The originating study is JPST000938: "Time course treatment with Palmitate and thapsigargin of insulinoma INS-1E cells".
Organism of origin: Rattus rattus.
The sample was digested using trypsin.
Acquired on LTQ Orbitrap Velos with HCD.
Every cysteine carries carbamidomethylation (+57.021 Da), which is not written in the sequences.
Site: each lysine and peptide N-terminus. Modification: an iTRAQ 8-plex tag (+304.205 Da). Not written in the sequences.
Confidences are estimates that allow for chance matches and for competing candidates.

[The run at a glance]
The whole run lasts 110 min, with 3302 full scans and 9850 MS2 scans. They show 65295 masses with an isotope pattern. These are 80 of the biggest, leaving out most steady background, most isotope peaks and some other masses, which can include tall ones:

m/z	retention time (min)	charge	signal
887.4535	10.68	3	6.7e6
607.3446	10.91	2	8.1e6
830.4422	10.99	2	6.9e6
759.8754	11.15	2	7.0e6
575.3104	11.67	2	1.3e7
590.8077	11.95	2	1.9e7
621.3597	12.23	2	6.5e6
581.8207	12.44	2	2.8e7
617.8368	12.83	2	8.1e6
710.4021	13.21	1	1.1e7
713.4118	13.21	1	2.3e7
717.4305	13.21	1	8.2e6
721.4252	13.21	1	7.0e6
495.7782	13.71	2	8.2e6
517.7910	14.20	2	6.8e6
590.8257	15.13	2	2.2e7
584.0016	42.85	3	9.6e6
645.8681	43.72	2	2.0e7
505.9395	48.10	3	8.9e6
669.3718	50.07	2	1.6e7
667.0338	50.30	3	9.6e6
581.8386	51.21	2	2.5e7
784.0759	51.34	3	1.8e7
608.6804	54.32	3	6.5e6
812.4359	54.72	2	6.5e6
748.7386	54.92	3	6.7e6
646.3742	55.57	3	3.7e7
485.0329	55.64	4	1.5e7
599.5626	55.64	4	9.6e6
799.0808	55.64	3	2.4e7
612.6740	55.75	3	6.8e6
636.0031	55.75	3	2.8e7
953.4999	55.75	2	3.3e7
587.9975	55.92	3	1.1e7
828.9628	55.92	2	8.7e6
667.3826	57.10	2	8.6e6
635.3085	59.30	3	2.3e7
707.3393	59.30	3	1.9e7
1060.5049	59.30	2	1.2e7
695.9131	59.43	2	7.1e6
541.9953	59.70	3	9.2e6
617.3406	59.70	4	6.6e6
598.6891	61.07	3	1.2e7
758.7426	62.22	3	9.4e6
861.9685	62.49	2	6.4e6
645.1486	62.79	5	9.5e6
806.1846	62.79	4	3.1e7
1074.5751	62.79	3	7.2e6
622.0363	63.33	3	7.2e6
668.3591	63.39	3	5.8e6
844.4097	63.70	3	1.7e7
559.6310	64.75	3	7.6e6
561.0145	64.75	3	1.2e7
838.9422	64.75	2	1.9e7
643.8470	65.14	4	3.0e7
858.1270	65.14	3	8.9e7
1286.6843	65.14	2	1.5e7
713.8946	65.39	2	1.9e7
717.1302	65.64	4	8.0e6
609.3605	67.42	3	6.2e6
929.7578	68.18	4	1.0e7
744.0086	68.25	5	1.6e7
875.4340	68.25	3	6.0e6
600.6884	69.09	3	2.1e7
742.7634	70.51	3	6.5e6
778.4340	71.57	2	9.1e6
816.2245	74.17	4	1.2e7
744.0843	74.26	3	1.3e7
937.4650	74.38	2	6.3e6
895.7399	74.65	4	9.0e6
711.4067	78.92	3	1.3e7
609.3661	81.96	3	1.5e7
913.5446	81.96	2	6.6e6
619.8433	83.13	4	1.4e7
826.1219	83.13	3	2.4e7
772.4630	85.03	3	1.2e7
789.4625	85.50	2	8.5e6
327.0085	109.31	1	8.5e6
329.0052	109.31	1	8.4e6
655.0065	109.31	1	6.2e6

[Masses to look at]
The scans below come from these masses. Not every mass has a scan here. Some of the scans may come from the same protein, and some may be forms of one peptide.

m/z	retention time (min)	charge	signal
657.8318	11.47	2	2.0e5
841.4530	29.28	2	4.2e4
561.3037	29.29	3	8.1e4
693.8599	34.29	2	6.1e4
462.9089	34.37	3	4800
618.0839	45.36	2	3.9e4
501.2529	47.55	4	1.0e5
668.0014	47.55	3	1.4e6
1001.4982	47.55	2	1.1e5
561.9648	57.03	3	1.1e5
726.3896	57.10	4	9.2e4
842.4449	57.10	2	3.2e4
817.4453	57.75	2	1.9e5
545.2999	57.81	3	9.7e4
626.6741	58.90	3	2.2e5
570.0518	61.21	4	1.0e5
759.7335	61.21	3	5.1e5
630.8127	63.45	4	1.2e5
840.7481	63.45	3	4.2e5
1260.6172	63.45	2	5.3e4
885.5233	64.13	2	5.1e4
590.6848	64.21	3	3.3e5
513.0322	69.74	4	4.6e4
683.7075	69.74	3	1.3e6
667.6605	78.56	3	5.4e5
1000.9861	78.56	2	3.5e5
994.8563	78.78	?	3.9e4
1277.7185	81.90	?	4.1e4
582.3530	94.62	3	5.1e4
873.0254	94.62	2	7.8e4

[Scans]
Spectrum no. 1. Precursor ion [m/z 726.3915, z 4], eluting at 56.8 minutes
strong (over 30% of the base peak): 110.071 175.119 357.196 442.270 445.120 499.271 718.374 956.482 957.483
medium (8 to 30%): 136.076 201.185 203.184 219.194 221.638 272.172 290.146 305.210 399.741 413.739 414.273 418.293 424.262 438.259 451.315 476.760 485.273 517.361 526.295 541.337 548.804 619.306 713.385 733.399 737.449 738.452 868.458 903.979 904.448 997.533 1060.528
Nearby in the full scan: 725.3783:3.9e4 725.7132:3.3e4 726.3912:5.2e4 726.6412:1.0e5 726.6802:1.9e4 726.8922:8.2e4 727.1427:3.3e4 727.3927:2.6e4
Leading candidate: HVGDLGNVAAGKDGVAN[+0.9840]VSIEDR [0.95]
From: Superoxide dismutase [Cu-Zn] (Sod1, P07632, Rattus norvegicus)
Peak assignments: 110.071 immonium H, 175.119 y(1), 221.638 b(1)^2+, 290.146 y(2), 305.210 cleaved tag, 357.196 b(4)^2+, 413.739 b(5)^2+, 414.273 a(1), 442.270 b(1), 499.271 b(7)^2+, 541.337 b(2), 548.804 b(8)^2+, 619.306 y(5), 713.385 b(4), 718.374 y(6), 868.458 y(14)^2+, 903.979 y(15)^2+, 997.533 b(7), 1060.528 y(10)

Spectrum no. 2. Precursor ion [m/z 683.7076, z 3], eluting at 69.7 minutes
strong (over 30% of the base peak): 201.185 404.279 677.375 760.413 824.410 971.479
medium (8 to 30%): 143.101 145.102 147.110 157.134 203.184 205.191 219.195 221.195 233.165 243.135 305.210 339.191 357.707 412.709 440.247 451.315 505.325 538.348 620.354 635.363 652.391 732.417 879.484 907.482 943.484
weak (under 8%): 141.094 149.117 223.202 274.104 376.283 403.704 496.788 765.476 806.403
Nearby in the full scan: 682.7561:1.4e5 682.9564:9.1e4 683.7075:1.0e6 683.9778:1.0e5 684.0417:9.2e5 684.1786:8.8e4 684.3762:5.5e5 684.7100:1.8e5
Leading candidate: VTDGM[+15.9949]FLEALNSK [0.99]
From: Unconventional myosin-Id (Myo1d, Q63357, Rattus norvegicus)
Peak assignments: 243.135 int(LE), 274.104 int(TDG), 305.210 cleaved tag, 376.283 a(1), 404.279 b(1), 451.315 y(1), 505.325 b(2), 538.348 y(2), 620.354 b(3), 635.363 y(3)-NH3, 652.391 y(3), 677.375 b(4), 760.413 b(5)-CH4SO, 765.476 y(4), 806.403 b(5)-H2O, 824.410 b(5), 907.482 b(6)-CH4SO, 943.484 a(6), 971.479 b(6)

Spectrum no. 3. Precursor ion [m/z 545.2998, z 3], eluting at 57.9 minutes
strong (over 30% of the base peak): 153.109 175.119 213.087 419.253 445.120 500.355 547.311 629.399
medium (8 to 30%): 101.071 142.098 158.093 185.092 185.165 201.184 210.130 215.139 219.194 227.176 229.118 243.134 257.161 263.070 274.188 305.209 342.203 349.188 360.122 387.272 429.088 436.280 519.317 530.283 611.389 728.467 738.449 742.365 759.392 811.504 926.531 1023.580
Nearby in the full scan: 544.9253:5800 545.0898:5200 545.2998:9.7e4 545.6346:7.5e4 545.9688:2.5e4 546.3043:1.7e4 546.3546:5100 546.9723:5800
Leading candidate: NQPDM[+15.9949]VELLVR [0.99]
From: RCG45481, isoform CRA_a (Asb6, A6JU06, Rattus norvegicus)
Peak assignments: 101.071 immonium Q, 158.093 y(1)-NH3, 175.119 y(1), 185.092 int(PD-CO), 213.087 int(PD), 215.139 int(EL-CO), 227.176 int(LL), 229.118 int(VE), 243.134 int(EL), 257.161 y(2)-NH3, 263.070 int(DM[+15.9949]), 274.188 y(2), 305.209 cleaved tag, 342.203 int(VEL), 360.122 int(PDM[+15.9949]), 387.272 y(3), 419.253 b(1), 500.355 y(4), 519.317 a(2), 530.283 b(2)-NH3, 547.311 b(2), 611.389 y(5)-H2O, 629.399 y(5), 728.467 y(6), 742.365 b(4)-NH3, 759.392 b(4), 811.504 y(7)-CH4SO, 926.531 y(8)-CH4SO, 1023.580 y(9)-CH4SO

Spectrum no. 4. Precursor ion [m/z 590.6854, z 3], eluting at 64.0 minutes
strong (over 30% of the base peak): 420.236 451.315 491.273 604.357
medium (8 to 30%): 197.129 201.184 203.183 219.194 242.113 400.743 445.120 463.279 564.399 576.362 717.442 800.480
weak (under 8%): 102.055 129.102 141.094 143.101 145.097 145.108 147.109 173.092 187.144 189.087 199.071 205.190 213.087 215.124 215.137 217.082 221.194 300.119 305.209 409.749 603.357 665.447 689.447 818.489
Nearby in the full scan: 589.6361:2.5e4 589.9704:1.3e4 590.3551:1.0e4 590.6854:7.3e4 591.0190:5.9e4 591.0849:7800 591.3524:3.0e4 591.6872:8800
Leading candidate: DALITASETLK [0.99]
From: Structural maintenance of chromosomes protein (Smc4, A0A8I5ZMN6, Rattus norvegicus)
Peak assignments: 102.055 immonium E, 145.097 int(TA-CO), 173.092 int(TA), 187.144 int(IT-CO), 189.087 int(SE-CO), 197.129 int(IT-H2O), 199.071 int(SE-H2O), 215.137 int(IT), 217.082 int(SE), 305.209 cleaved tag, 420.236 b(1), 451.315 y(1), 463.279 a(2), 491.273 b(2), 564.399 y(2), 576.362 a(3), 604.357 b(3), 665.447 y(3), 689.447 a(4), 717.442 b(4), 800.480 b(5)-H2O, 818.489 b(5)

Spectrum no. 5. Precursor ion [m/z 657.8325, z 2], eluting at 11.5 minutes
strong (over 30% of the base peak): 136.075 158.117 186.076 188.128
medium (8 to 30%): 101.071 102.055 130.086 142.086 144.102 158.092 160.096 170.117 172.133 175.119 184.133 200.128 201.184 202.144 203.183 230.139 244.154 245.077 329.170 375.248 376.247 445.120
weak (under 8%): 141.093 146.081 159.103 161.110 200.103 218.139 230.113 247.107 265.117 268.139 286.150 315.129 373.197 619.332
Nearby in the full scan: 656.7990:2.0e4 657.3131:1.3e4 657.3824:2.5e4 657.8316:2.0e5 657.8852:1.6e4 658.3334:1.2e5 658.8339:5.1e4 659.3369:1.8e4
Leading candidate: AQDEYTQR [0.90]
From: Synaptic vesicle glycoprotein 2C (Sv2c, Q9Z2I6, Rattus norvegicus)
Peak assignments: 101.071 immonium Q, 102.055 immonium E, 136.075 immonium Y, 158.092 y(1)-NH3, 175.119 y(1), 286.150 y(2)-NH3, 376.247 b(1), 619.332 b(3)

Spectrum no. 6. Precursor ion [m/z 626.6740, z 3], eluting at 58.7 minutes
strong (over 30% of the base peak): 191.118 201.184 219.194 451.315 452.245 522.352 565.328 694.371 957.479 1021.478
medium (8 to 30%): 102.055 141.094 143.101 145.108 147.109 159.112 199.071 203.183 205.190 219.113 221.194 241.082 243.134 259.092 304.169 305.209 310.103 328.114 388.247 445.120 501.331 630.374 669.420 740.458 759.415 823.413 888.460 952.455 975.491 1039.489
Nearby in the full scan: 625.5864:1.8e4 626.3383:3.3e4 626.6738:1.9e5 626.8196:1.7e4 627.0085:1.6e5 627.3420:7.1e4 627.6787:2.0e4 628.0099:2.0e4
Leading candidate: M[+15.9949]LEEESVAFAK [0.99]
From: Septin-10 (Septin10, Q5PQK1, Rattus norvegicus)
Peak assignments: 102.055 immonium E, 191.118 int(AF-CO), 219.113 int(AF), 241.082 int(EE-H2O), 243.134 int(LE), 259.092 int(EE), 305.209 cleaved tag, 451.315 y(1), 452.245 b(1), 501.331 b(2)-CH4SO, 522.352 y(2), 565.328 b(2), 630.374 b(3)-CH4SO, 669.420 y(3), 694.371 b(3), 740.458 y(4), 759.415 b(4)-CH4SO, 823.413 b(4), 888.460 b(5)-CH4SO, 952.455 b(5), 975.491 b(6)-CH4SO, 1021.478 b(6)-H2O, 1039.489 b(6)

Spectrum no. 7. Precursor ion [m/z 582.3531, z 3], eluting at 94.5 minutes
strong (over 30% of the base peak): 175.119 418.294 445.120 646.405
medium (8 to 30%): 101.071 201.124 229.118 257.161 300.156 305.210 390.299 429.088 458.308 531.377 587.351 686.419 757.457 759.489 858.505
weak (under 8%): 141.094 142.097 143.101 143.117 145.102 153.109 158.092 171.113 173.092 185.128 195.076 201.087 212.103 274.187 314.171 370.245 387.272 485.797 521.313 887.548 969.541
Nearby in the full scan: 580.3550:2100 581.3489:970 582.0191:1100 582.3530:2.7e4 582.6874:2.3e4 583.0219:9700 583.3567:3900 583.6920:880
Leading candidate: ILDLQTAVEALVR [0.99]
From: Signal transducer and activator of transcription (Stat2, Q5XI26, Rattus norvegicus)
Peak assignments: 101.071 immonium Q, 143.117 int(AV-CO), 158.092 y(1)-NH3, 171.113 int(AV), 173.092 int(TA), 175.119 y(1), 185.128 int(AL), 201.087 int(EA), 201.124 int(LD-CO), 229.118 int(LD), 257.161 y(2)-NH3, 274.187 y(2), 300.156 int(AVE), 305.210 cleaved tag, 314.171 int(EAL), 370.245 y(3)-NH3, 387.272 y(3), 390.299 a(1), 418.294 b(1), 458.308 y(4), 531.377 b(2), 587.351 y(5), 646.405 b(3), 686.419 y(6), 757.457 y(7), 759.489 b(4), 858.505 y(8), 887.548 b(5), 969.541 y(9)-NH3

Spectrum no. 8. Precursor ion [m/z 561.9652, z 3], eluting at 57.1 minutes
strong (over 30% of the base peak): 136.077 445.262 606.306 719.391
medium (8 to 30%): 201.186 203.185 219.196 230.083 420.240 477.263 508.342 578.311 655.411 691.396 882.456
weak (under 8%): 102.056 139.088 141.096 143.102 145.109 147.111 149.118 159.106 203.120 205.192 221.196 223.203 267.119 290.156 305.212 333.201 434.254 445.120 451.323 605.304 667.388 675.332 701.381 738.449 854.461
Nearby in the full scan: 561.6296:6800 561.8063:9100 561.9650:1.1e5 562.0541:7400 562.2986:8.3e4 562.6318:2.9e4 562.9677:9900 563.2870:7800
Leading candidate: DGELYM[+15.9949]FGK [0.99]
From: RCR-type E3 ubiquitin transferase (Mycbp2, A0A8I6A2N3, Rattus norvegicus)
Peak assignments: 102.056 immonium E, 136.077 immonium Y, 305.212 cleaved tag, 420.240 b(1), 451.323 y(1), 477.263 b(2), 508.342 y(2), 578.311 a(3), 606.306 b(3), 655.411 y(3), 691.396 a(4), 701.381 b(4)-H2O, 719.391 b(4), 738.449 y(4)-CH4SO, 854.461 a(5), 882.456 b(5)

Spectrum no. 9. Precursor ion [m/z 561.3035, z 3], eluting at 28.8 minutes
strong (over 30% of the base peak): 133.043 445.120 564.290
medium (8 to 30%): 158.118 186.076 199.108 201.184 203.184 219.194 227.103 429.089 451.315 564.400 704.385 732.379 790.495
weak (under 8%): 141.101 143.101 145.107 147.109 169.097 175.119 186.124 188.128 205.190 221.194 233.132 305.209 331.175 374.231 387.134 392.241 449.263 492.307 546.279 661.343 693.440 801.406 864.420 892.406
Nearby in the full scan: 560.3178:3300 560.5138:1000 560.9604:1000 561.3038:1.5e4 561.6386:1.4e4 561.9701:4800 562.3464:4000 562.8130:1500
Leading candidate: SGDPACPEIK [0.99]
From: Rap1 GTPase-activating protein (Rap1gap, A0A8I5ZN32, Rattus norvegicus)
Peak assignments: 133.043 immonium C(cam), 141.101 int(PA-CO), 169.097 int(PA), 199.108 int(PE-CO), 227.103 int(PE), 305.209 cleaved tag, 387.134 int(CPE), 392.241 b(1), 449.263 b(2), 451.315 y(1), 546.279 b(3)-H2O, 564.290 b(3), 564.400 y(2), 661.343 b(4), 693.440 y(3), 704.385 a(5), 732.379 b(5), 790.495 y(4), 864.420 a(6), 892.406 b(6)

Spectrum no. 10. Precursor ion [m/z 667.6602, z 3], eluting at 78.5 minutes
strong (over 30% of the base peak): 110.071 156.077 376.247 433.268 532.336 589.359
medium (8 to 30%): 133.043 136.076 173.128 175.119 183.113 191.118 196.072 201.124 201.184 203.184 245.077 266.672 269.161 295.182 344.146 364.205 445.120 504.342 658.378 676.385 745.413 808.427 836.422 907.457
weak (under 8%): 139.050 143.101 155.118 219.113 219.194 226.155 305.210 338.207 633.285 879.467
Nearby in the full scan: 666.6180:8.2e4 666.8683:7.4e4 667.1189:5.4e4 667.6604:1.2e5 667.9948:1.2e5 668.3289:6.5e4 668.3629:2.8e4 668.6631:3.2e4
Leading candidate: AGVGSCAFATVEDYLH [0.99]
From: RAN binding protein 9 (Ranbp9, A0A8I5Y176, Rattus norvegicus)
Peak assignments: 110.071 immonium H, 133.043 immonium C(cam), 136.076 immonium Y, 156.077 y(1), 173.128 int(TV-CO), 183.113 int(TV-H2O), 191.118 int(AF-CO), 201.124 int(TV), 219.113 int(AF), 245.077 int(ED), 269.161 y(2), 305.210 cleaved tag, 344.146 int(VED), 376.247 b(1), 433.268 b(2), 504.342 a(3), 532.336 b(3), 589.359 b(4), 658.378 b(5)-H2O, 676.385 b(5), 808.427 a(6), 836.422 b(6), 879.467 a(7), 907.457 b(7)

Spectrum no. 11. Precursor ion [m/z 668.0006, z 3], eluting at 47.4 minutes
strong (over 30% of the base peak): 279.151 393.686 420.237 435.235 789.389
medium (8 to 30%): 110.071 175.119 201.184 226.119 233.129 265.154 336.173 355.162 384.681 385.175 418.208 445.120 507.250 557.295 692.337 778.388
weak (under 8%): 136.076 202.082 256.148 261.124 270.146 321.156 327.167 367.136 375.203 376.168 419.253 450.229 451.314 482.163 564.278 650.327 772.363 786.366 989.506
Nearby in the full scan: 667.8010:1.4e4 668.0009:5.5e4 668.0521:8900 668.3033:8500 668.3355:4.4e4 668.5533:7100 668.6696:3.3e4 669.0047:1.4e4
Leading candidate: N[+0.9840]HNDLNSLPQEPYR [0.98]
From: Lysosomal alpha-glucosidase (Gaa, Q6P7A9, Rattus norvegicus)
Peak assignments: 110.071 immonium H, 136.076 immonium Y, 175.119 y(1), 202.082 int(NS), 226.119 int(PQ), 233.129 int(PY-CO), 261.124 int(PY), 270.146 b(2)-H2O^2+, 279.151 b(2)^2+, 321.156 y(2)-NH3, 327.167 b(3)-H2O^2+, 336.173 b(3)^2+, 355.162 int(PQE), 367.136 int(HND), 384.681 b(4)-H2O^2+, 385.175 b(4)-NH3^2+, 393.686 b(4)^2+, 418.208 y(3)-NH3, 420.237 b(1), 435.235 y(3), 450.229 b(5)^2+, 507.250 b(6)^2+, 557.295 b(2), 564.278 y(4), 692.337 y(5), 772.363 y(6)-NH3, 786.366 b(4), 789.389 y(6), 989.506 y(8)

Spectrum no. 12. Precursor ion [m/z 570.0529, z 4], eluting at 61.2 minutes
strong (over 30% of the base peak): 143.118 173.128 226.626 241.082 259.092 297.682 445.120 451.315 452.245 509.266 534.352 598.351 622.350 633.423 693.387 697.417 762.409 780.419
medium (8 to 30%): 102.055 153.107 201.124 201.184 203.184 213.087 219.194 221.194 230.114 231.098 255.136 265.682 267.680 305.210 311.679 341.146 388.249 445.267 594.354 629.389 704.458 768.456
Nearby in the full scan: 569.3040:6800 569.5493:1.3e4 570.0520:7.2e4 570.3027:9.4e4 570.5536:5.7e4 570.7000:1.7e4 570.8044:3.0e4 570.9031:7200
Leading candidate: M[+15.9949]GIASIEEETQAVM[+15.9949]K [0.99]
From: RCR-type E3 ubiquitin transferase (Mycbp2, A0A8I6A2N3, Rattus norvegicus)
Peak assignments: 102.055 immonium E, 173.128 int(SI-CO), 201.124 int(SI), 213.087 int(ET-H2O), 230.114 int(TQ), 231.098 int(ET), 241.082 int(EE-H2O), 259.092 int(EE), 305.210 cleaved tag, 445.267 b(2)-CH4SO, 451.315 y(1), 452.245 b(1), 509.266 b(2), 534.352 y(2)-CH4SO, 594.354 a(3), 598.351 y(2), 622.350 b(3), 629.389 b(4)-CH4SO, 633.423 y(3)-CH4SO, 693.387 b(4), 697.417 y(3), 704.458 y(4)-CH4SO, 762.409 b(5)-H2O, 768.456 y(4), 780.419 b(5)

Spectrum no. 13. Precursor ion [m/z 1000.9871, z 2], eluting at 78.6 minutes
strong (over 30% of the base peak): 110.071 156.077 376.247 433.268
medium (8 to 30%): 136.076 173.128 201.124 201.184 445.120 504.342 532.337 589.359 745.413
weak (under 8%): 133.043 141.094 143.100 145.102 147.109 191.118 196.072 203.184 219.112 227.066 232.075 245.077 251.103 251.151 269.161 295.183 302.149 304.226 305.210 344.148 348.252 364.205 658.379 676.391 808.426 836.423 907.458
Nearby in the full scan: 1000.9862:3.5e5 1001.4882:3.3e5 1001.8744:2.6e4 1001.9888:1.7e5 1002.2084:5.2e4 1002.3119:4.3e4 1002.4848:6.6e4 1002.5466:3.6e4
Same neutral mass as scan 10, in a different charge state and at about the same time. Recurring here: scan 10's b(2), b(3), b(4), b(5), b(6), b(7), y(1) and y(2).
Leading candidate: AGVGSCAFATVEDYLH [0.99]
From: RAN binding protein 9 (Ranbp9, A0A8I5Y176, Rattus norvegicus)
Peak assignments: 110.071 immonium H, 133.043 immonium C(cam), 136.076 immonium Y, 156.077 y(1), 173.128 int(TV-CO), 191.118 int(AF-CO), 201.124 int(TV), 219.112 int(AF), 227.066 int(ED-H2O), 232.075 int(CA), 245.077 int(ED), 251.151 y(2)-H2O, 269.161 y(2), 305.210 cleaved tag, 344.148 int(VED), 348.252 a(1), 376.247 b(1), 433.268 b(2), 504.342 a(3), 532.337 b(3), 589.359 b(4), 658.379 b(5)-H2O, 676.391 b(5), 808.426 a(6), 836.423 b(6), 907.458 b(7)

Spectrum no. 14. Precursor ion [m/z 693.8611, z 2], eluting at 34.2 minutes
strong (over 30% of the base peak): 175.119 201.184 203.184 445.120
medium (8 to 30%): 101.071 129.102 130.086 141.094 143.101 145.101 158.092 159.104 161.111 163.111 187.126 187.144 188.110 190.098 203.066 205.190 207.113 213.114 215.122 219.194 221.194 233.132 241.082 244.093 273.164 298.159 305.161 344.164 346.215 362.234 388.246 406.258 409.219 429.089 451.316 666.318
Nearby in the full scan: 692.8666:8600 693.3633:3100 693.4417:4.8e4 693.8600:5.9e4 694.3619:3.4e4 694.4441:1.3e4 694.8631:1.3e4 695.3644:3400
Leading candidate: TISDQESFR [0.90]
From: Unconventional myosin-X (Myo10, D3ZJP6, Rattus norvegicus)
Peak assignments: 101.071 immonium Q, 158.092 y(1)-NH3, 175.119 y(1), 305.161 y(2)-NH3, 406.258 b(1), 409.219 y(3), 666.318 y(5)

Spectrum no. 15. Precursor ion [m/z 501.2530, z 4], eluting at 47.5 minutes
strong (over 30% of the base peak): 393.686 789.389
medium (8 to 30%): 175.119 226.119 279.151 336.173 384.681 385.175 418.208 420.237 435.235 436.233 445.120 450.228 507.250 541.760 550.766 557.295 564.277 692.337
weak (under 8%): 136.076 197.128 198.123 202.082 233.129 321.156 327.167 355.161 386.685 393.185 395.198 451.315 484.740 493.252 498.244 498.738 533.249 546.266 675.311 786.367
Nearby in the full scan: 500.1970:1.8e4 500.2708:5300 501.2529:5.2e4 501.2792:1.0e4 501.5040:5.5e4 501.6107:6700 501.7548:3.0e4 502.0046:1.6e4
Same neutral mass as scan 11, at another charge and at about the same time. Shared peaks include scan 11's b(4)^2+, b(5)^2+, b(6)^2+, y(1), y(3), y(4), y(5) and y(6).
Leading candidate: N[+0.9840]HNDLNSLPQEPYR [0.99]
From: Lysosomal alpha-glucosidase (Gaa, Q6P7A9, Rattus norvegicus)
Peak assignments: 136.076 immonium Y, 175.119 y(1), 198.123 int(PQ-CO), 202.082 int(NS), 226.119 int(PQ), 279.151 b(2)^2+, 321.156 y(2)-NH3, 327.167 b(3)-H2O^2+, 336.173 b(3)^2+, 355.161 int(PQE), 384.681 b(4)-H2O^2+, 385.175 b(4)-NH3^2+, 386.685 y(6)-NH3^2+, 393.686 b(4)^2+, 395.198 y(6)^2+, 418.208 y(3)-NH3, 420.237 b(1), 435.235 y(3), 436.233 y(3) 13C, 450.228 b(5)^2+, 498.244 b(6)-H2O^2+, 498.738 b(6)-NH3^2+, 507.250 b(6)^2+, 541.760 b(7)-H2O^2+, 546.266 y(4)-H2O, 550.766 b(7)^2+, 557.295 b(2), 564.277 y(4), 675.311 y(5)-NH3, 692.337 y(5), 786.367 b(4), 789.389 y(6)

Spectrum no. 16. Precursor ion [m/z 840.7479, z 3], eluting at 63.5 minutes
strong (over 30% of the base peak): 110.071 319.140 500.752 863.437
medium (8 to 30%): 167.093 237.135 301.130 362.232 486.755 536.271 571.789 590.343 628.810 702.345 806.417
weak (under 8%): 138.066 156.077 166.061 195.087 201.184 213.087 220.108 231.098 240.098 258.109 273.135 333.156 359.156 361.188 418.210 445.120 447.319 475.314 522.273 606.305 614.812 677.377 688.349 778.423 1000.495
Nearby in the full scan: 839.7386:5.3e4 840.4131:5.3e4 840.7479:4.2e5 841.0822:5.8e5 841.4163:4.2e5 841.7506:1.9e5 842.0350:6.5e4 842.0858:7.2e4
Leading candidate: GIDSEGHAANFVETEQIVHY [0.99]
From: Phosphatidylinositol-3-phosphatase SAC1 (Sacm1l, Q9ES21, Rattus norvegicus)
Peak assignments: 110.071 immonium H, 167.093 int(GH-CO), 195.087 int(GH), 213.087 int(ET-H2O), 231.098 int(ET), 237.135 int(VH), 240.098 int(EQ-H2O), 258.109 int(EQ), 301.130 y(2)-H2O, 319.140 y(2), 333.156 int(ANF), 359.156 int(TEQ), 361.188 int(NFV), 362.232 b(1), 418.210 y(3), 447.319 a(2), 475.314 b(2), 500.752 b(7)^2+, 536.271 b(8)^2+, 571.789 b(9)^2+, 590.343 b(3), 628.810 b(10)^2+, 677.377 b(4), 702.345 b(11)^2+, 778.423 a(5), 806.417 b(5), 863.437 b(6), 1000.495 b(7)

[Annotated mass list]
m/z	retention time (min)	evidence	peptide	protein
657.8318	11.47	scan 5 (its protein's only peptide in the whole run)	AQDEYTQR	Sv2c (rests on one peptide)
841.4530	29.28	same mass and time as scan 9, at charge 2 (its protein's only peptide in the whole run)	SGDPACPEIK	Rap1gap (rests on one peptide)
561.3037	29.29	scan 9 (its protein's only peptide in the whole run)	SGDPACPEIK	Rap1gap (rests on one peptide)
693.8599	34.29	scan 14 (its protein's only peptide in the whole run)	TISDQESFR	Myo10 (rests on one peptide)
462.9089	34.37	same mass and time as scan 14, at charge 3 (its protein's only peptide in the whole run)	TISDQESFR	Myo10 (rests on one peptide)
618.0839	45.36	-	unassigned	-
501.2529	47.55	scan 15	N[+0.9840]HNDLNSLPQEPYR	Gaa
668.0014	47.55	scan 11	N[+0.9840]HNDLNSLPQEPYR	Gaa
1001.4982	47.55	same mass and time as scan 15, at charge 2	N[+0.9840]HNDLNSLPQEPYR	Gaa
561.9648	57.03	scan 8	DGELYM[+15.9949]FGK	Mycbp2
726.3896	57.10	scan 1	HVGDLGNVAAGKDGVAN[+0.9840]VSIEDR	Sod1
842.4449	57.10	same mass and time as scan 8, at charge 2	DGELYM[+15.9949]FGK	Mycbp2
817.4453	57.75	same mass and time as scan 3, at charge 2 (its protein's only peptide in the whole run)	NQPDM[+15.9949]VELLVR	Asb6 (rests on one peptide)
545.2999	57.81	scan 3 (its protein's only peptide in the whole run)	NQPDM[+15.9949]VELLVR	Asb6 (rests on one peptide)
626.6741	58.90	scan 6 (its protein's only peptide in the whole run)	M[+15.9949]LEEESVAFAK	Septin10 (rests on one peptide)
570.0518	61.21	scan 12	M[+15.9949]GIASIEEETQAVM[+15.9949]K	Mycbp2
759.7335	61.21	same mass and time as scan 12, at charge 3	M[+15.9949]GIASIEEETQAVM[+15.9949]K	Mycbp2
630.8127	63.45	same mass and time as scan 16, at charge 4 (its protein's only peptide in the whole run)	GIDSEGHAANFVETEQIVHY	Sacm1l (rests on one peptide)
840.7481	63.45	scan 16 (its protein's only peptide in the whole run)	GIDSEGHAANFVETEQIVHY	Sacm1l (rests on one peptide)
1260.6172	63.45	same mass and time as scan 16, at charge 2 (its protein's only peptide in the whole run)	GIDSEGHAANFVETEQIVHY	Sacm1l (rests on one peptide)
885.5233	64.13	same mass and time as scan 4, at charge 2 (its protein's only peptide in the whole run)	DALITASETLK	Smc4 (rests on one peptide)
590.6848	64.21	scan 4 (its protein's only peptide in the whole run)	DALITASETLK	Smc4 (rests on one peptide)
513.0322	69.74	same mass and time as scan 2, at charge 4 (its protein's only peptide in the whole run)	VTDGM[+15.9949]FLEALNSK	Myo1d (rests on one peptide)
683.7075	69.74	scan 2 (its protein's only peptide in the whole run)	VTDGM[+15.9949]FLEALNSK	Myo1d (rests on one peptide)
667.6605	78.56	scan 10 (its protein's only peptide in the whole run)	AGVGSCAFATVEDYLH	Ranbp9 (rests on one peptide)
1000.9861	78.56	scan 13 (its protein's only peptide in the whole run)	AGVGSCAFATVEDYLH	Ranbp9 (rests on one peptide)
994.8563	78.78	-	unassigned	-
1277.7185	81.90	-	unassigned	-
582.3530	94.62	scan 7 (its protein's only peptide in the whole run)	ILDLQTAVEALVR	Stat2 (rests on one peptide)
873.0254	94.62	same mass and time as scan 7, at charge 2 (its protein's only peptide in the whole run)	ILDLQTAVEALVR	Stat2 (rests on one peptide)

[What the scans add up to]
- Scans 8 and 12: 2 peptides of RCR-type E3 ubiquitin transferase (Mycbp2, A0A8I6A2N3, Rattus norvegicus). These scans cover residues 772-780 and 1326-1340 of its 4865 residues.